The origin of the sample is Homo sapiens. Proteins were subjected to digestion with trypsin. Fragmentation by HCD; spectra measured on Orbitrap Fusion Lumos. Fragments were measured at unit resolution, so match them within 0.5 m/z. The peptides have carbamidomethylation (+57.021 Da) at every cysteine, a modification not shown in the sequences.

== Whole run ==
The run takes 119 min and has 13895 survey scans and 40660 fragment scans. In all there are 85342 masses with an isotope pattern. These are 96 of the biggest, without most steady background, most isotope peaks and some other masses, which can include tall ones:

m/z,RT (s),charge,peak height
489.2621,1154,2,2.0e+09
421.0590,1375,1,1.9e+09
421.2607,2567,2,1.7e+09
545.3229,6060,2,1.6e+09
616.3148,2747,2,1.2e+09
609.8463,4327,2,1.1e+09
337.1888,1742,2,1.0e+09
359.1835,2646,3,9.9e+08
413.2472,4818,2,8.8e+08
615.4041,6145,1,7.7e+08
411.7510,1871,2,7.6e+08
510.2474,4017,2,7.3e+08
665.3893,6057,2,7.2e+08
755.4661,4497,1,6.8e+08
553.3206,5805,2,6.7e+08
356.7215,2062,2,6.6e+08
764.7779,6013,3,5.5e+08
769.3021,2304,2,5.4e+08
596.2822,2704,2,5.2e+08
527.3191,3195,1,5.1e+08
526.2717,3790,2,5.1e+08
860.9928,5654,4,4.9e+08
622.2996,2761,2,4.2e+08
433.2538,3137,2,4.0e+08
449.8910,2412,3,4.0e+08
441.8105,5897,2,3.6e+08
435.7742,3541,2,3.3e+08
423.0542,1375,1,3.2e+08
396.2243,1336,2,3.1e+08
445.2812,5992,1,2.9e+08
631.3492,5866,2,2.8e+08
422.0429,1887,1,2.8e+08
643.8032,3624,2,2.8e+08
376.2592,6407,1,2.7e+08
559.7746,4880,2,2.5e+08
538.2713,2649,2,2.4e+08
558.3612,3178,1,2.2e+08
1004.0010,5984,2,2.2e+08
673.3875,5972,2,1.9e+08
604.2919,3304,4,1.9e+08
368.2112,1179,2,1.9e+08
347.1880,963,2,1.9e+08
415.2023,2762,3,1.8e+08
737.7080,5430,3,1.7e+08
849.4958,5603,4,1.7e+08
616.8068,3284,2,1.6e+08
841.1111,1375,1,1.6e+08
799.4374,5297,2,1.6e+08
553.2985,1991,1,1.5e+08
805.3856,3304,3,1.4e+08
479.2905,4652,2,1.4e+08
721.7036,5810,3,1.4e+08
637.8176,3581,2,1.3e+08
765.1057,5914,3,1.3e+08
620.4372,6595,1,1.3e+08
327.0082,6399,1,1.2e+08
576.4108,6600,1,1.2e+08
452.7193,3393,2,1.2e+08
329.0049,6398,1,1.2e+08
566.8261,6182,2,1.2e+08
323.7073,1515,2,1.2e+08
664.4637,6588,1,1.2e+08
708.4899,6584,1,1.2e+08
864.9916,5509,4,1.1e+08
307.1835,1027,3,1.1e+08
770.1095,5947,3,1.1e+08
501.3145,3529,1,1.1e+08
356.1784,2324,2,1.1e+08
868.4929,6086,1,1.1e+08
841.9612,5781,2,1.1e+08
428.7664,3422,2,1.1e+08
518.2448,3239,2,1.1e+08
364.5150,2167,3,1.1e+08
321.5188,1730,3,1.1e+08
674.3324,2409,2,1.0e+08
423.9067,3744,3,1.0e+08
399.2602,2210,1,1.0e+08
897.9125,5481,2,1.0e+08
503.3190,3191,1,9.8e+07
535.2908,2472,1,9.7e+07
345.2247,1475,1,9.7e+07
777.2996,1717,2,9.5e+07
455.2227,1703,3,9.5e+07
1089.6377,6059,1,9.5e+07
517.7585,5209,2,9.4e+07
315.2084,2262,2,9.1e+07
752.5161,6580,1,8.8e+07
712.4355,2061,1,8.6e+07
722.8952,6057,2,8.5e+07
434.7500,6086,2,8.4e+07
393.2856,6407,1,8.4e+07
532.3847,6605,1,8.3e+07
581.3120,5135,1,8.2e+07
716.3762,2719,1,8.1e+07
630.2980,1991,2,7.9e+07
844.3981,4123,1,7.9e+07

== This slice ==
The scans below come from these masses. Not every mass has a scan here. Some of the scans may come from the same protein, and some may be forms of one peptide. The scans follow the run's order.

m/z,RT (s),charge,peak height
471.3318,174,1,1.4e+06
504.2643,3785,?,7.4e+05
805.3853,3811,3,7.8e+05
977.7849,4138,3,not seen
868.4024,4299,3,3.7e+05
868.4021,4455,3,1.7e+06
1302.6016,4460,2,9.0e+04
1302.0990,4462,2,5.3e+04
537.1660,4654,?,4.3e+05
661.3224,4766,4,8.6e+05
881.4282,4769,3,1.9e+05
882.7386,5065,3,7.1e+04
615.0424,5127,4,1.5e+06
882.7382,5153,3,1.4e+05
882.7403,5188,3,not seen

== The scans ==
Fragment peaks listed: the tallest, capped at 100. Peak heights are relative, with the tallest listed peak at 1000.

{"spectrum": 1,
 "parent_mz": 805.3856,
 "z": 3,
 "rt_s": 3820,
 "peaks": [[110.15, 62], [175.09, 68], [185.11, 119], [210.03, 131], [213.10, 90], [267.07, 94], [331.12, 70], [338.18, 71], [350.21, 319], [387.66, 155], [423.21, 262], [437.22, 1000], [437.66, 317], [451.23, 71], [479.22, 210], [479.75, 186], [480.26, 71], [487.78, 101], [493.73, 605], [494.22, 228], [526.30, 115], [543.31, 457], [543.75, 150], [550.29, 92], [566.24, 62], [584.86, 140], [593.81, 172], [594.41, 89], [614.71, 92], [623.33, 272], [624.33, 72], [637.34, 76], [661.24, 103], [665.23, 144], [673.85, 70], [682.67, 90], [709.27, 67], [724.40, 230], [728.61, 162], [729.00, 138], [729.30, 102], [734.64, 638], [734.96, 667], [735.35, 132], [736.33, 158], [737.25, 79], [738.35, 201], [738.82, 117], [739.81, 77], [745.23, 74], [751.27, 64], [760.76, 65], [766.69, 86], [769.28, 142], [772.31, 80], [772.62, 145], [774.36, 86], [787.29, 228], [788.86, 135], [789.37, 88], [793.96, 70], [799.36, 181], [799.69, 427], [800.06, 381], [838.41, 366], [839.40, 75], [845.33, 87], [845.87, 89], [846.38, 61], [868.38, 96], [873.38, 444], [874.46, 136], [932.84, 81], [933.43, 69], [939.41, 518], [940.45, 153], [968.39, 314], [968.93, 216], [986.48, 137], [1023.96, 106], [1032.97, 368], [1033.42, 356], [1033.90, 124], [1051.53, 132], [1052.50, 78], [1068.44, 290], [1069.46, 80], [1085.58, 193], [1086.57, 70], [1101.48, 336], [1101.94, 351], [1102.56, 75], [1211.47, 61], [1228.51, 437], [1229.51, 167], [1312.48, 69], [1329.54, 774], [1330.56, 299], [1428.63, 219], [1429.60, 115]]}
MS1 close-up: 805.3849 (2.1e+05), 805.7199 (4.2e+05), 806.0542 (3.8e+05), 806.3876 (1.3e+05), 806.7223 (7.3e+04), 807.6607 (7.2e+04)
Proposed peptides: {"VLHEAEGHIVTCETNTGEVYR": "99%"}
Ions assigned:
110.15 immonium H
175.09 y(1)
185.11 a(2)
213.10 b(2)
338.18 y(2)
350.21 b(3)
437.22 y(3)
437.66 b(8)(2+)
451.23 a(4)
479.22 b(4)
493.73 b(9)(2+)
543.31 b(10)(2+)
550.29 b(5)
566.24 y(4)
584.86 b(11)-H2O(2+)
593.81 b(11)(2+)
614.71 y(10)(2+)
623.33 y(5)
624.33 y(5) isotope
661.24 b(6)-H2O
665.23 y(11)(2+)
673.85 b(12)(2+)
724.40 y(6)
734.96 y(19)(3+)
736.33 b(7)
737.25 b(7) isotope
738.35 b(13)(2+)
772.62 y(20)(3+)
788.86 b(14)(2+)
799.69 p-H2O(3+)
838.41 y(7)
839.40 y(7) isotope
845.87 b(15)(2+)
868.38 y(15)(2+)
873.38 b(8)
874.46 b(8) isotope
932.84 y(16)(2+)
939.41 y(8)
940.45 y(8) isotope
968.39 y(17)(2+)
986.48 b(9)
1023.96 y(18)-H2O(2+)
1032.97 y(18)(2+)
1068.44 y(9)
1069.46 y(9) isotope
1085.58 b(10)
1086.57 b(10) isotope
1101.94 y(19)(2+)
1211.47 y(10)-NH3
1228.51 y(10)
1229.51 y(10) isotope
1312.48 y(11)-NH3
1329.54 y(11)
1330.56 y(11) isotope
1428.63 y(12)
1429.60 y(12) isotope

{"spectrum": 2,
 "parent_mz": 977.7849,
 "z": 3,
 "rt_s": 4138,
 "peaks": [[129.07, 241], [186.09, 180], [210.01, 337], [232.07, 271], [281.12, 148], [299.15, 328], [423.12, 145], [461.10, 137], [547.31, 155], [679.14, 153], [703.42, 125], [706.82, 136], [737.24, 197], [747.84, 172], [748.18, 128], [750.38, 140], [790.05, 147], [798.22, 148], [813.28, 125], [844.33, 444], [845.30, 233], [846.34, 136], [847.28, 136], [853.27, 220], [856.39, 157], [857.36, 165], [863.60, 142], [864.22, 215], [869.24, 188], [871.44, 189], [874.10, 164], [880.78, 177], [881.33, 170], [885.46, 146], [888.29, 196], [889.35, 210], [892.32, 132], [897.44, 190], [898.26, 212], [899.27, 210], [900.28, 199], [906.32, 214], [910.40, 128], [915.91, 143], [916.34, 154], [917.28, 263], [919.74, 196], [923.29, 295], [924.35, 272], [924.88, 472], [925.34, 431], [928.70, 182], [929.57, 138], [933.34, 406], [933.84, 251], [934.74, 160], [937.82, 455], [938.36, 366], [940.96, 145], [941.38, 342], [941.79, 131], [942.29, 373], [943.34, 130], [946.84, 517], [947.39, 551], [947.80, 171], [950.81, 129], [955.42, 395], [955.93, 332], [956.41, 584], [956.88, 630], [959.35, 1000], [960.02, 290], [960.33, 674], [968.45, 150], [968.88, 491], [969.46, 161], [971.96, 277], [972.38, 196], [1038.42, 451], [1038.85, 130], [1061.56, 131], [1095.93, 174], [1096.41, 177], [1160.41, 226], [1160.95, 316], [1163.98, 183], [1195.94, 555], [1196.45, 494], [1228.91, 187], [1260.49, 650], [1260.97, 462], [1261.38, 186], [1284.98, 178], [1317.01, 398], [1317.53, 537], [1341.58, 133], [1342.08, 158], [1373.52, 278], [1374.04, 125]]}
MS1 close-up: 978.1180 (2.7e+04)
Proposed peptides: {"GKLIEAEDNMNCQM(+15.99)SNITVTYRDGR": "50%", "GKLIEAEDNM(+15.99)NCQMSNITVTYRDGR": "40%"}
These differ only in where the modification sits.
Ions assigned under the best match:
186.09 b(2)
232.07 y(2)
281.12 b(3)-H2O
299.15 b(3)
750.38 y(6)-NH3
856.39 b(8)
869.24 b(15)(2+)
915.91 y(15)(2+)
971.96 p-H2O(3+)
1038.42 y(17)(2+)
1096.41 y(18)(2+)
1160.95 y(19)(2+)
1195.94 y(20)(2+)
1260.49 y(21)(2+)
1317.53 y(22)(2+)
1373.52 y(23)(2+)

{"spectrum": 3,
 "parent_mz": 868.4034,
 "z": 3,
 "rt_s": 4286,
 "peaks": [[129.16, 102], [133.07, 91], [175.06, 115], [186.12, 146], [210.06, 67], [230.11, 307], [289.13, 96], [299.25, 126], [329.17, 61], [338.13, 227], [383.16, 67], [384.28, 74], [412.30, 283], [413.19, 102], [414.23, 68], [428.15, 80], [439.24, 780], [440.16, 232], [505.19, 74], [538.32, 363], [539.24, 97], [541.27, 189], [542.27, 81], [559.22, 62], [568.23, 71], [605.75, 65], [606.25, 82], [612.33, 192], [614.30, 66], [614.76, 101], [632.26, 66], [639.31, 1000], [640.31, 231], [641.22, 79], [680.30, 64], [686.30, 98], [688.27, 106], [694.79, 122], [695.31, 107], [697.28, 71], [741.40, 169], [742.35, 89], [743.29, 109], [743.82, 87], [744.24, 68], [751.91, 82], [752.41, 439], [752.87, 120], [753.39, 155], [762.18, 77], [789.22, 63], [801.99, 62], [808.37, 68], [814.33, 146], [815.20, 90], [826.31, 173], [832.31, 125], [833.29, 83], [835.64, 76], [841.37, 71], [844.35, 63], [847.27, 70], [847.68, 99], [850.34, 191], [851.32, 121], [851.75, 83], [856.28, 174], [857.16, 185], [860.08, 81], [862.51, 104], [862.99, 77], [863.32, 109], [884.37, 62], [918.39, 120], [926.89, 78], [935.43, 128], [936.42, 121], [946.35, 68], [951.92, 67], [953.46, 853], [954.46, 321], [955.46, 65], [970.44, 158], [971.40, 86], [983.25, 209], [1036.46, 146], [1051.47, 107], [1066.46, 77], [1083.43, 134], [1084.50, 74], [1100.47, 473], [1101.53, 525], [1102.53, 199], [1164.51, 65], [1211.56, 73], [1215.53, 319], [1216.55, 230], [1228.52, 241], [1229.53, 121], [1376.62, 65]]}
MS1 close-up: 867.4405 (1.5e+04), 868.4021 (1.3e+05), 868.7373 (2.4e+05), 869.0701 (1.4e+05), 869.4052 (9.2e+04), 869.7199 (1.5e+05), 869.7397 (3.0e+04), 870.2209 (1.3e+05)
Proposed peptides: {"GKLIEAEDNMNCQM(+15.99)SNITVTYR": "99%"}
Ions assigned:
175.06 y(1)
186.12 b(2)
299.25 b(3)
338.13 y(2)
384.28 a(4)
412.30 b(4)
413.19 b(4) isotope
439.24 y(3)
440.16 y(3) isotope
538.32 y(4)
539.24 y(4) isotope
541.27 b(5)
542.27 b(5) isotope
612.33 b(6)
614.76 y(10)(2+)
639.31 y(5)
640.31 y(5) isotope
688.27 b(12)(2+)
694.79 y(11)(2+)
741.40 b(7)
742.35 b(7) isotope
751.91 y(12)(2+)
752.41 y(6)
808.37 y(13)-H2O(2+)
826.31 b(14)(2+)
856.28 b(8)
862.51 p-H2O(3+)
935.43 y(8)-H2O
953.46 y(8)
954.46 y(8) isotope
970.44 b(9)
971.40 b(9) isotope
1100.47 y(9)
1101.53 b(10)
1102.53 b(10) isotope
1211.56 y(10)-NH3
1215.53 b(11)
1216.55 b(11) isotope
1228.52 y(10)
1229.53 y(10) isotope

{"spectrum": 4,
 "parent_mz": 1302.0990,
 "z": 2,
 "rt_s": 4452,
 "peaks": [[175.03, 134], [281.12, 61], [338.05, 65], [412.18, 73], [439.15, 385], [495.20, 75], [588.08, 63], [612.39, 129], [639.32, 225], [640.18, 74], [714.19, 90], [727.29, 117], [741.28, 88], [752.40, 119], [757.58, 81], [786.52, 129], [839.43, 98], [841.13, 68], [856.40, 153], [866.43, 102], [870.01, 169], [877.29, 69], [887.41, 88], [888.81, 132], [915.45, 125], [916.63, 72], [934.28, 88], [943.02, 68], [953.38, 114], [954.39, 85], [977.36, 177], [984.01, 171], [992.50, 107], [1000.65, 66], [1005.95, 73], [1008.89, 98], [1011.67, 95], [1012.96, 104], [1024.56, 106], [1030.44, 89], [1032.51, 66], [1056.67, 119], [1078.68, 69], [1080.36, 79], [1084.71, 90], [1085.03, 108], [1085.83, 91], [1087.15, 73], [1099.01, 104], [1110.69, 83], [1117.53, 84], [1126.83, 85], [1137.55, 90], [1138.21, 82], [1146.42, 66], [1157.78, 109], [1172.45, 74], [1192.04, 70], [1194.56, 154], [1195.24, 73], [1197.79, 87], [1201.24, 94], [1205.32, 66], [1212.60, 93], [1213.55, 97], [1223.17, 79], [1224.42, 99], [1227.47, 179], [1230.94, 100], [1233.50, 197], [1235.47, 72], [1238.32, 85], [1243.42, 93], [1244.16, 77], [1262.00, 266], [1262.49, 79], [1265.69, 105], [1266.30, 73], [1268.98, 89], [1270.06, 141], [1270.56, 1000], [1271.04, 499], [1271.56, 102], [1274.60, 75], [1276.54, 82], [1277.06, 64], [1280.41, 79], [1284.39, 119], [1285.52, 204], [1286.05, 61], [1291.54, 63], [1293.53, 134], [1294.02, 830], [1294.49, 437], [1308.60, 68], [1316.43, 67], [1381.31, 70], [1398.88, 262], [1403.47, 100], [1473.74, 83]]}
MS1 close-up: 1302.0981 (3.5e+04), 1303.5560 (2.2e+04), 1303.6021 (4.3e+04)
Same neutral mass as scan 3, at another charge, but 3 min later. A modification may sit on another residue here, which would move the fragments between the two sites. The peaks in common include scan 3's b(6), b(7), b(8), y(1), y(2), y(3), y(5) and y(6).
Proposed peptides: {"GKLIEAEDNM(+15.99)NCQMSNITVTYR": "99%"}
Ions assigned:
175.03 y(1)
281.12 b(3)-H2O
338.05 y(2)
412.18 b(4)
439.15 y(3)
612.39 b(6)
639.32 y(5)
640.18 y(5) isotope
741.28 b(7)
752.40 y(6)
839.43 b(8)-NH3
856.40 b(8)
866.43 y(7)
953.38 b(9)-NH3 or y(8)
1117.53 b(10)
1194.56 y(10)-H2O
1212.60 y(10)
1213.55 b(11)-H2O
1294.02 p-NH3(2+)

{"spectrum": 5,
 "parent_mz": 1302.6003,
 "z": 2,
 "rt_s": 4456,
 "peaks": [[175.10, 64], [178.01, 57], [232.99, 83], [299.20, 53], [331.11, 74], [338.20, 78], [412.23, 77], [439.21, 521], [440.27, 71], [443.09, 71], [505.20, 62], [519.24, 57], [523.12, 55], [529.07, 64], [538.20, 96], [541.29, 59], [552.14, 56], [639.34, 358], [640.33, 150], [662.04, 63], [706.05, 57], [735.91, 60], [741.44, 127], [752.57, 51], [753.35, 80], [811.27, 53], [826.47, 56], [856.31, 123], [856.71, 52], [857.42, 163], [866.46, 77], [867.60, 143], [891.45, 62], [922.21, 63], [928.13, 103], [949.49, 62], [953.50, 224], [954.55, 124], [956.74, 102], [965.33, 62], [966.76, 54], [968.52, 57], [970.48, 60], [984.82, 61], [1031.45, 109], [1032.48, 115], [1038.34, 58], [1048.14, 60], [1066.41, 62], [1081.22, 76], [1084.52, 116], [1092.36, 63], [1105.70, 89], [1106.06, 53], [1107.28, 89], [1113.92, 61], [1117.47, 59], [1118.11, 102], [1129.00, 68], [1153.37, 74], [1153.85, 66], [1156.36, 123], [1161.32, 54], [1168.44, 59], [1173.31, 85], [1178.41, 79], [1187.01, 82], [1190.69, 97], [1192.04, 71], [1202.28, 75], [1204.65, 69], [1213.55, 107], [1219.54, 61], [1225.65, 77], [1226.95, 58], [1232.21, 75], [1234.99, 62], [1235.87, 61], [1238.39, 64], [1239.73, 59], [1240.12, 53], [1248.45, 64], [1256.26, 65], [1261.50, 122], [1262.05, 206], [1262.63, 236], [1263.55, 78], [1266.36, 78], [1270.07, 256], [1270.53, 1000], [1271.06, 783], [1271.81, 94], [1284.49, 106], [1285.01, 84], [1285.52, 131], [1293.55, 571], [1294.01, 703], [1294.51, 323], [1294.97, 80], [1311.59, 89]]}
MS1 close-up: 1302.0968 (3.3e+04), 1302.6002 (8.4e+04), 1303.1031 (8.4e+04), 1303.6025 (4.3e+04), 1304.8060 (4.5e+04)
Proposed peptides: {"GKLIEAEDNM(+15.99)NCQMSNITVTYR via the M+1 peak": "90%"}
Ions assigned:
175.10 y(1)
299.20 b(3)
338.20 y(2)
412.23 b(4)
439.21 y(3)
440.27 y(3) isotope
538.20 y(4)
541.29 b(5)
639.34 y(5)
640.33 y(5) isotope
741.44 b(7)
752.57 y(6)
856.31 b(8)
866.46 y(7)
953.50 y(8)
954.55 y(8) isotope
970.48 b(9)
1084.52 y(9)
1117.47 b(10)
1213.55 b(11)-H2O
1293.55 p-H2O(2+)
1294.01 p-NH3(2+)

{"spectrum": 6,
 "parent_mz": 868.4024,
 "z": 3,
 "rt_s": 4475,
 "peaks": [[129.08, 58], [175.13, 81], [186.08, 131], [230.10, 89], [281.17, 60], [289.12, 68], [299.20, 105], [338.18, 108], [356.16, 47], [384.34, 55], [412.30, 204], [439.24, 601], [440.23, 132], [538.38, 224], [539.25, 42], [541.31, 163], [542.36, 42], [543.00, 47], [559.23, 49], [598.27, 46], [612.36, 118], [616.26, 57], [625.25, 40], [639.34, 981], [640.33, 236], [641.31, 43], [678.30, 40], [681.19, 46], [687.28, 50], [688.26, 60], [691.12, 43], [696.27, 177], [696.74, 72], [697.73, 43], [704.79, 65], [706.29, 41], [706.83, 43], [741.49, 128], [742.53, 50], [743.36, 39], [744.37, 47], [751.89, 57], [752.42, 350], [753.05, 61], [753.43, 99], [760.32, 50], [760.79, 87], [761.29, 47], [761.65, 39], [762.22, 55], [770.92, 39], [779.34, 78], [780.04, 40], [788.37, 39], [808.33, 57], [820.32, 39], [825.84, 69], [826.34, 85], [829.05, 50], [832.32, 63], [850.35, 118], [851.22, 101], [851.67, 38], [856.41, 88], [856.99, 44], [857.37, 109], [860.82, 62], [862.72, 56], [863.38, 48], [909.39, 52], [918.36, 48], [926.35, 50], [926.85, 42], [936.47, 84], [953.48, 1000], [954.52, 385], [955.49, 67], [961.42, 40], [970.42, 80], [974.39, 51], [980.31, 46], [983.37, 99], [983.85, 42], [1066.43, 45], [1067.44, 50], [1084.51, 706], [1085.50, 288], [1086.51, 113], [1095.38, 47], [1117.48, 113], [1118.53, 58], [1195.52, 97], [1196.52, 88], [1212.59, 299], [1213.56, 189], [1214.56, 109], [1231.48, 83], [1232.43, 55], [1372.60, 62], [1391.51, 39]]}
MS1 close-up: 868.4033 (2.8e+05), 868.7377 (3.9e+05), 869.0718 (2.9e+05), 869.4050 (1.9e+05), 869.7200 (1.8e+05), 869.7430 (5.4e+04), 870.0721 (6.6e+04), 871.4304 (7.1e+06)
The same neutral mass as scan 4, at another charge and at about the same time. Shared peaks include that scan's b(8), b(10), y(1), y(2), y(3), y(5), y(6) and y(10).
Proposed peptides: {"GKLIEAEDNM(+15.99)NCQMSNITVTYR": "99%"}
Ions assigned:
175.13 y(1)
186.08 b(2)
281.17 b(3)-H2O
299.20 b(3)
338.18 y(2)
412.30 b(4)
439.24 y(3)
440.23 y(3) isotope
538.38 y(4)
539.25 y(4) isotope
541.31 b(5)
542.36 b(5) isotope
559.23 b(10)(2+)
612.36 b(6)
616.26 b(11)(2+)
639.34 y(5)
640.33 y(5) isotope
696.27 b(12)(2+)
741.49 b(7)
742.53 b(7) isotope
752.42 y(6)
760.79 b(13)(2+)
826.34 b(14)(2+)
856.41 b(8)
926.35 b(16)(2+)
936.47 y(8)-NH3
953.48 y(8)
954.52 y(8) isotope
970.42 b(9)
983.37 b(17)(2+)
1084.51 y(9)
1085.50 y(9) isotope
1117.48 b(10)
1118.53 b(10) isotope
1195.52 y(10)-NH3
1196.52 y(10)-NH3 isotope
1212.59 y(10)
1231.48 b(11)
1232.43 b(11) isotope
1372.60 y(11)
1391.51 b(12)

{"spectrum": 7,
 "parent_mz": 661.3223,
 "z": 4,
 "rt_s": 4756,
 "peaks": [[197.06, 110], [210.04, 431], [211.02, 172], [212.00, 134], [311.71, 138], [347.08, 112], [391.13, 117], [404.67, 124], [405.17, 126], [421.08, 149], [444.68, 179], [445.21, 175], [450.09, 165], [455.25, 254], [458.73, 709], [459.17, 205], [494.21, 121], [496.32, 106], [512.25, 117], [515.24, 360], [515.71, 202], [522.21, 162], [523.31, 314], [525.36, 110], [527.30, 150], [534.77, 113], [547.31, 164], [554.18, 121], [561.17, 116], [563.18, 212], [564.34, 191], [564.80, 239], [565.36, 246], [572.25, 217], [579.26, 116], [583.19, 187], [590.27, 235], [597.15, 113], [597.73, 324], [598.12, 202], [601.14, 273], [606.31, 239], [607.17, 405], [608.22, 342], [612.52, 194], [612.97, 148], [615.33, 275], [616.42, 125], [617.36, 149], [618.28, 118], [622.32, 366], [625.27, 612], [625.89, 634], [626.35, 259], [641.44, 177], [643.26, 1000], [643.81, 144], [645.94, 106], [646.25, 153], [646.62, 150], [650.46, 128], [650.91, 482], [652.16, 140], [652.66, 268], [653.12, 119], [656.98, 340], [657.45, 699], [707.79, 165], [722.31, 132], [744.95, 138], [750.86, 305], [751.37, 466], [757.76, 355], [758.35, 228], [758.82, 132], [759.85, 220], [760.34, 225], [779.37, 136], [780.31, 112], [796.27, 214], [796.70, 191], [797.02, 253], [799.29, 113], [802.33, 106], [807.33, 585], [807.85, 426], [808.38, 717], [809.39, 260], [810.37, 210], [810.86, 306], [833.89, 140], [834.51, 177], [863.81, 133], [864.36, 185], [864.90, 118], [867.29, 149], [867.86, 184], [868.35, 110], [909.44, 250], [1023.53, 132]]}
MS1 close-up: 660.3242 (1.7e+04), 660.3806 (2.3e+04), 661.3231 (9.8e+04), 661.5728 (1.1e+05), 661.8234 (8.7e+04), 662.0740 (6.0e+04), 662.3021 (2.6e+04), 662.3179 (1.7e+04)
Proposed peptides: {"(+43.01)-VLHEAEGHIVTCETNTGEVYRGK": "80%"}
Ions assigned:
458.73 b(8)(2+)
515.24 b(9)(2+)
522.21 b(4)
523.31 y(4)
615.33 b(11)(2+)
622.32 y(5)
656.98 p-H2O(4+)
722.31 b(6)
750.86 y(20)(3+) or b(13)-H2O(2+)
751.37 y(6)
757.76 y(13)(2+)
759.85 b(13)(2+)
779.37 b(7)
807.33 y(14)(2+)
808.38 y(7)
809.39 y(7) isotope
810.86 b(14)(2+)
863.81 y(15)(2+)
867.29 b(15)(2+)
909.44 y(8)
1023.53 y(9)

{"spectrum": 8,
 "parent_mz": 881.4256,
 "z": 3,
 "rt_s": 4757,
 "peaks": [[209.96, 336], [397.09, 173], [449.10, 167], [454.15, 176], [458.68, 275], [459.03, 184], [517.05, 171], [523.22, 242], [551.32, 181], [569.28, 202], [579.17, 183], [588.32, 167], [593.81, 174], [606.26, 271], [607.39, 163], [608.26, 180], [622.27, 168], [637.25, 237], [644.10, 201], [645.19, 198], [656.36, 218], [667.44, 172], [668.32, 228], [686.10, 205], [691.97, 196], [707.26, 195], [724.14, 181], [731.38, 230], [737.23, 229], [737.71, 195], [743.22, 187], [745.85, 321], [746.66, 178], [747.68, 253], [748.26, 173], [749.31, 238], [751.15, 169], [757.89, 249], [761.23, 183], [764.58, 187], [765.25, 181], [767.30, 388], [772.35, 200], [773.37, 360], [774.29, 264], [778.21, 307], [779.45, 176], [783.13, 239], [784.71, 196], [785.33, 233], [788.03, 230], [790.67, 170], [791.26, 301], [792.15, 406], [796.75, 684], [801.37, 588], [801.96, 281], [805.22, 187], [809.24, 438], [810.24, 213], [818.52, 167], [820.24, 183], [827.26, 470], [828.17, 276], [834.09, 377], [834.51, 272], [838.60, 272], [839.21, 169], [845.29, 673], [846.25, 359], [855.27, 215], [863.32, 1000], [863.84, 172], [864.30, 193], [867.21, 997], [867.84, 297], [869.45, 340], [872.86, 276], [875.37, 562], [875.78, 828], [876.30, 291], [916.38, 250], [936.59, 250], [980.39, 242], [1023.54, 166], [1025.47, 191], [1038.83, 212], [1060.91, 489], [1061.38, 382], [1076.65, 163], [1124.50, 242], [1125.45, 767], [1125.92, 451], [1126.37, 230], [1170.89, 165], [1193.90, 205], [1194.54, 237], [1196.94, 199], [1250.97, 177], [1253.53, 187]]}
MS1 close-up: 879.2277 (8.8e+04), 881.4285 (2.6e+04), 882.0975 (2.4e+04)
Proposed peptides: {"(+43.01)-VLHEAEGHIVTCETNTGEVYRGK": "50%"}
Ions assigned:
458.68 b(8)(2+)
523.22 y(4)
622.27 y(5)
757.89 y(13)(2+)
796.75 y(21)(3+)
834.09 y(22)(3+)
863.84 y(15)(2+)
867.21 b(15)(2+)
875.78 p-H2O(3+)
916.38 b(8)
1023.54 y(9)
1025.47 y(18)(2+)
1061.38 y(19)(2+)
1124.50 y(10)
1125.45 y(20)(2+)
1253.53 y(11)

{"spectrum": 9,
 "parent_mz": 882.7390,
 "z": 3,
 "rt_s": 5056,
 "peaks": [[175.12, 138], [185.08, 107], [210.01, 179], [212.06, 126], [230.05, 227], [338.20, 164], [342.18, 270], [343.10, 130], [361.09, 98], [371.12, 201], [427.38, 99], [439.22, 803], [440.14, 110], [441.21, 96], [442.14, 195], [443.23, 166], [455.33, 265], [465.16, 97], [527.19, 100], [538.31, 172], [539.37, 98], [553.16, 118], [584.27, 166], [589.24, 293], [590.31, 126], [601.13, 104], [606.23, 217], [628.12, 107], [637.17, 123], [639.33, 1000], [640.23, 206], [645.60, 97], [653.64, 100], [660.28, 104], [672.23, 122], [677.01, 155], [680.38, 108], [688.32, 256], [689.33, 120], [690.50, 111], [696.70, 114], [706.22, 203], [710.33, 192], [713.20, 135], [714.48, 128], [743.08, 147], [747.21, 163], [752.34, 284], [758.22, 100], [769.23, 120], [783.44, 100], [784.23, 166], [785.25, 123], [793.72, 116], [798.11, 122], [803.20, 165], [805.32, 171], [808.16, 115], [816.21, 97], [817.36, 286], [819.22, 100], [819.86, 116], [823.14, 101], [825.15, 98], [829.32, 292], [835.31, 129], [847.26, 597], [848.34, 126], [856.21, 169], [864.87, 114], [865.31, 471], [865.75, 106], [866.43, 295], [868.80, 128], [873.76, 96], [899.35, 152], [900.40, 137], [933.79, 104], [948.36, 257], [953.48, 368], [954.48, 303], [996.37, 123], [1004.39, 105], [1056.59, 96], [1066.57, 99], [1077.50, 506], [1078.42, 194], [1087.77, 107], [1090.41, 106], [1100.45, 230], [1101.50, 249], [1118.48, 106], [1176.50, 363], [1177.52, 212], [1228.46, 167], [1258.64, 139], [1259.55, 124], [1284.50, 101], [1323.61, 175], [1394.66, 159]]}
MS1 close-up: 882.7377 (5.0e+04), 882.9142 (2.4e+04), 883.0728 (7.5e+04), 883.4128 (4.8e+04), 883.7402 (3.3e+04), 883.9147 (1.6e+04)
Against scan 3, this peptide measures about 43.01 Da heavier. Recurring here: that scan's y(1), y(2), y(3), y(4), y(5), y(8) and y(9). Moved by the same mass: scan 3's b(3) to 342.18, b(4) to 455.33, b(5) to 584.27, b(8) to 899.35, b(11) to 1258.64.
Proposed peptides: {"(+43.01)-GKLIEAEDNMNCQM(+15.99)SNITVTYR": "75%", "(+43.01)-GKLIEAEDNM(+15.99)NCQMSNITVTYR": "5%"}
These differ only in where the modification sits.
Ions assigned under the best match:
175.12 y(1)
212.06 b(2)-NH3
338.20 y(2)
342.18 b(3)
439.22 y(3)
440.14 y(3) isotope
455.33 b(4)
538.31 y(4)
584.27 b(5)
639.33 y(5)
640.23 y(5) isotope
817.36 y(13)(2+)
847.26 b(14)(2+)
865.31 y(14)-H2O(2+)
866.43 y(7)
899.35 b(8)
948.36 b(16)(2+)
953.48 y(8)
996.37 y(16)(2+) or b(9)-NH3
1004.39 b(17)(2+)
1100.45 y(9)
1258.64 b(11)
1259.55 b(11) isotope

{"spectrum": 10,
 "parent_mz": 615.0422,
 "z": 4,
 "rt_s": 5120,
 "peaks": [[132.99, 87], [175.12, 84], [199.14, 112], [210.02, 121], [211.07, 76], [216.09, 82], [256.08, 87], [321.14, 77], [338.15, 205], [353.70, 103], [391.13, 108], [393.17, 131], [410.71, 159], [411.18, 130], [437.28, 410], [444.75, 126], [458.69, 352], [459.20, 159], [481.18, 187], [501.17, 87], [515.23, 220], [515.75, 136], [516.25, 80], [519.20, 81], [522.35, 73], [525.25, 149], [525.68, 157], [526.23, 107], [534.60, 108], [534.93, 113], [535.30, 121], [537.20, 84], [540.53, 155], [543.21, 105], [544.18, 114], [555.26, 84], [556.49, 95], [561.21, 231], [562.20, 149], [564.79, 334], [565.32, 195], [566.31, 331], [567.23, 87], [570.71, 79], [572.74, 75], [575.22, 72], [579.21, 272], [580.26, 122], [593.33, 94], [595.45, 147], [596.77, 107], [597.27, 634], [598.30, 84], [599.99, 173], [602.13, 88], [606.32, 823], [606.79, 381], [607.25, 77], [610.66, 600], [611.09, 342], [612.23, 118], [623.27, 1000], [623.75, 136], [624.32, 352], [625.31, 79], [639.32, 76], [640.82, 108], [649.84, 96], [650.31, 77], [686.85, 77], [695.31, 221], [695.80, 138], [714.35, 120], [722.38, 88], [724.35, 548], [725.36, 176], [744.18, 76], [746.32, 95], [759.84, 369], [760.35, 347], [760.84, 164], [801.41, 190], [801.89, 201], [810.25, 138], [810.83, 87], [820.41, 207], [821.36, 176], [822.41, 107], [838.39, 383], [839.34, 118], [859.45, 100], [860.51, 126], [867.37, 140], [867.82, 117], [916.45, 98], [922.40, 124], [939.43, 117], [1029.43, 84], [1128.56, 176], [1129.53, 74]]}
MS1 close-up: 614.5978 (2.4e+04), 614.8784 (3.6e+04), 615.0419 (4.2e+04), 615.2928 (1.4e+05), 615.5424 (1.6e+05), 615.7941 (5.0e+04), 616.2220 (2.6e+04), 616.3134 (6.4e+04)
Relative to scan 1, the neutral mass is about 43.00 Da heavier. Recurring here: that scan's y(1), y(2), y(3), y(4), y(5), y(6), y(7) and y(8). Shifted by that mass: that scan's b(2) to 256.08, b(3) to 393.17, b(4) to 522.35, b(5) to 593.33, b(8) to 916.45.
Proposed peptides: {"(+43.01)-VLHEAEGHIVTCETNTGEVYR": "80%"}
Ions assigned:
175.12 y(1)
256.08 b(2)
321.14 y(2)-NH3
338.15 y(2)
393.17 b(3)
437.28 y(3)
458.69 b(8)(2+)
515.23 b(9)(2+)
522.35 b(4)
564.79 b(10)(2+)
566.31 y(4)
567.23 y(4) isotope
575.22 b(5)-H2O
593.33 b(5)
610.66 p-H2O(4+)
623.27 y(5)
695.31 b(12)(2+)
722.38 b(6)
724.35 y(6)
725.36 y(6) isotope
759.84 b(13)(2+)
810.83 b(14)(2+)
820.41 y(7)-H2O
838.39 y(7)
839.34 y(7) isotope
867.37 b(15)(2+)
916.45 b(8)
922.40 y(8)-NH3
939.43 y(8)
1029.43 b(9)
1128.56 b(10)
1129.53 b(10) isotope

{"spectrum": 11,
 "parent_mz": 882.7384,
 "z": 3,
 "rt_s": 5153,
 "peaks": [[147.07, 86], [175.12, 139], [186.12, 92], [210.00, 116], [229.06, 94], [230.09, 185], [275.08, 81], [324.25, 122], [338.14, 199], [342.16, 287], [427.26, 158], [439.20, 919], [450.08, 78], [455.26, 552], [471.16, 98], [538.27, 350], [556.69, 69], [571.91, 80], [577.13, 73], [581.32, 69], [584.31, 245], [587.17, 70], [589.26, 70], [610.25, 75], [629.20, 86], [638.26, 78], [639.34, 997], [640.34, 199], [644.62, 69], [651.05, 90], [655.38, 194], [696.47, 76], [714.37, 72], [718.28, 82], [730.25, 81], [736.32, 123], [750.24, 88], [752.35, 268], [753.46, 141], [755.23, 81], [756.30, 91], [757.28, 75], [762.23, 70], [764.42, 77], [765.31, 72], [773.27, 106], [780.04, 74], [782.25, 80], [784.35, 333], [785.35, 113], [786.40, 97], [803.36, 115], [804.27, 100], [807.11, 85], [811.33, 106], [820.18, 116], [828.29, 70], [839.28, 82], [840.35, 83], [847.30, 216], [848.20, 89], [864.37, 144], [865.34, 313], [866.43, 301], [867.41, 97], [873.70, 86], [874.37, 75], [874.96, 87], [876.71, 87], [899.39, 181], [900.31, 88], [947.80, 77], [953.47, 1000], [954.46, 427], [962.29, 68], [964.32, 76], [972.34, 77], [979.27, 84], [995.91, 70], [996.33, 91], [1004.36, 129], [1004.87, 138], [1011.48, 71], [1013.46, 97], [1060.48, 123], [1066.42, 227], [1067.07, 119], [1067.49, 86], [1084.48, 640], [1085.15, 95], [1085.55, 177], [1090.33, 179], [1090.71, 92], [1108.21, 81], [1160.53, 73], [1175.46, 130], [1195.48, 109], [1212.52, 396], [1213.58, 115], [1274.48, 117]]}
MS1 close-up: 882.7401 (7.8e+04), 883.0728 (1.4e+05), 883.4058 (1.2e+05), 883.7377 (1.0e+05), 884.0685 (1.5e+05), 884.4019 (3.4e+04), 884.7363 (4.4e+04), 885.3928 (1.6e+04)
Proposed peptides: {"(+43.01)-GKLIEAEDNM(+15.99)NCQMSNITVTYR": "45%"}
Ions assigned:
175.12 y(1)
229.06 b(2)
338.14 y(2)
342.16 b(3)
427.26 a(4)
439.20 y(3)
450.08 b(8)(2+)
455.26 b(4)
538.27 y(4)
584.31 b(5)
639.34 y(5)
640.34 y(5) isotope
655.38 b(6)
718.28 b(12)(2+)
752.35 y(6)
753.46 y(6) isotope
782.25 b(13)(2+)
784.35 b(7)
785.35 b(7) isotope
847.30 b(14)(2+)
865.34 y(14)-H2O(2+)
866.43 y(7)
867.41 y(7) isotope
874.37 y(14)(2+)
876.71 p-H2O(3+)
899.39 b(8)
900.31 b(8) isotope
947.80 b(16)(2+)
953.47 y(8)
954.46 y(8) isotope
996.33 y(16)(2+) or b(9)-NH3
1004.87 b(17)(2+)
1013.46 b(9)
1084.48 y(9)
1160.53 b(10)
1212.52 y(10)
1213.58 y(10) isotope
1274.48 b(11)

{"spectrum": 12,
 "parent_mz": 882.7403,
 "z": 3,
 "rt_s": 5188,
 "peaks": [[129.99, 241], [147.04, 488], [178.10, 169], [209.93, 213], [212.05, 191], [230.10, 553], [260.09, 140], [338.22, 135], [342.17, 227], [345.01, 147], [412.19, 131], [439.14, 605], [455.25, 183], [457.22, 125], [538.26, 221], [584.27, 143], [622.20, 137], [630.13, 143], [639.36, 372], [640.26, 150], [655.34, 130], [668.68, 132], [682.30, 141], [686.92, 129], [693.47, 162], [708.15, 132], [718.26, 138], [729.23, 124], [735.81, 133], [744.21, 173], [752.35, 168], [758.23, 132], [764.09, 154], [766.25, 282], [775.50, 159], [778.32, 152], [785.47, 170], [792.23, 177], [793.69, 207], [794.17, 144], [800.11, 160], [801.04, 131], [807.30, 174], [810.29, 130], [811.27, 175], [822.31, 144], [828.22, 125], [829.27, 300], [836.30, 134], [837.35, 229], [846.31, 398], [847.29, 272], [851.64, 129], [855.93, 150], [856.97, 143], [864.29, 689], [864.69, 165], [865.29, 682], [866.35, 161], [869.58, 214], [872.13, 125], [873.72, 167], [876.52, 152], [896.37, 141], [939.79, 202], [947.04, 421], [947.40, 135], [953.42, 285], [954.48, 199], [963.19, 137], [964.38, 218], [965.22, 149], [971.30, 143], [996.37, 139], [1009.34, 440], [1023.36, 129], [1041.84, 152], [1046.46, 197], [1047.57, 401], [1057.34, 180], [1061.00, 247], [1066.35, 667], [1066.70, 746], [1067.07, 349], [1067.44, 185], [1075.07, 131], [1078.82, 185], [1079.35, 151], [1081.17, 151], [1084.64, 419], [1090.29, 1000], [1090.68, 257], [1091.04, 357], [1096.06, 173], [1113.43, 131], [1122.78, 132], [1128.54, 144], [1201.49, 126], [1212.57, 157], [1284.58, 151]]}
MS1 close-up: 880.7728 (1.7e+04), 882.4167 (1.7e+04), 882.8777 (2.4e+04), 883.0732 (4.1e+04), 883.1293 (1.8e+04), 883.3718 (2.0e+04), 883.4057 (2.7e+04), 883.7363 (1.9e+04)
Against scan 3, this peptide measures about 43.01 Da heavier. Recurring here: scan 3's y(2), y(3), y(4), y(5), y(6) and y(8). Moved by the same mass: that scan's b(3) to 342.17, b(4) to 455.25, b(5) to 584.27, b(6) to 655.34.
Proposed peptides: {"(+43.01)-GKLIEAEDNM(+15.99)NCQMSNITVTYR": "60%"}
Ions assigned:
212.05 b(2)-NH3
338.22 y(2)
342.17 b(3)
439.14 y(3)
455.25 b(4)
538.26 y(4)
584.27 b(5)
639.36 y(5)
640.26 y(5) isotope
655.34 b(6)
686.92 y(11)(2+)
752.35 y(6)
953.42 y(8)
954.48 y(8) isotope
996.37 y(16)(2+) or b(9)-NH3
1084.64 y(9)
1212.57 y(10)

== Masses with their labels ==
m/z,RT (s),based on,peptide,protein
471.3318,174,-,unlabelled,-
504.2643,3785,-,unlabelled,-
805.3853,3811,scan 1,VLHEAEGHIVTCETNTGEVYR,SNRPD3
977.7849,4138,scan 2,GKLIEAEDNMNCQM(+15.99)SNITVTYRDGR (site uncertain),SNRPD3
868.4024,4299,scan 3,GKLIEAEDNMNCQM(+15.99)SNITVTYR,SNRPD3
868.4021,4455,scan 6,GKLIEAEDNM(+15.99)NCQMSNITVTYR,SNRPD3
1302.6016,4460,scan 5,GKLIEAEDNM(+15.99)NCQMSNITVTYR via the M+1 peak,SNRPD3
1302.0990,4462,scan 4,GKLIEAEDNM(+15.99)NCQMSNITVTYR,SNRPD3
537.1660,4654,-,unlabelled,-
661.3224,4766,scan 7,(+43.01)-VLHEAEGHIVTCETNTGEVYRGK (uncertain),"SNRPD3, if the peptide is right"
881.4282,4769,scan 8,(+43.01)-VLHEAEGHIVTCETNTGEVYRGK (only a guess),"SNRPD3, if the peptide is right"
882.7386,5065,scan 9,(+43.01)-GKLIEAEDNMNCQM(+15.99)SNITVTYR (uncertain),"SNRPD3, if the peptide is right"
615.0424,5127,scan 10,(+43.01)-VLHEAEGHIVTCETNTGEVYR (uncertain),"SNRPD3, if the peptide is right"
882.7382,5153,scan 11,(+43.01)-GKLIEAEDNM(+15.99)NCQMSNITVTYR (only a guess),"SNRPD3, if the peptide is right"
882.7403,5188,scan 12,(+43.01)-GKLIEAEDNM(+15.99)NCQMSNITVTYR (uncertain),"SNRPD3, if the peptide is right"

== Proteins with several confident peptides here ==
- Scans 1, 2, 3, 4, 5 and 6: 3 peptides of Small nuclear ribonucleoprotein Sm D3 (SNRPD3, P62318). These scans cover residues 9-54 of its 126 residues. Scans 7, 8, 9, 10, 11 and 12 may belong here too.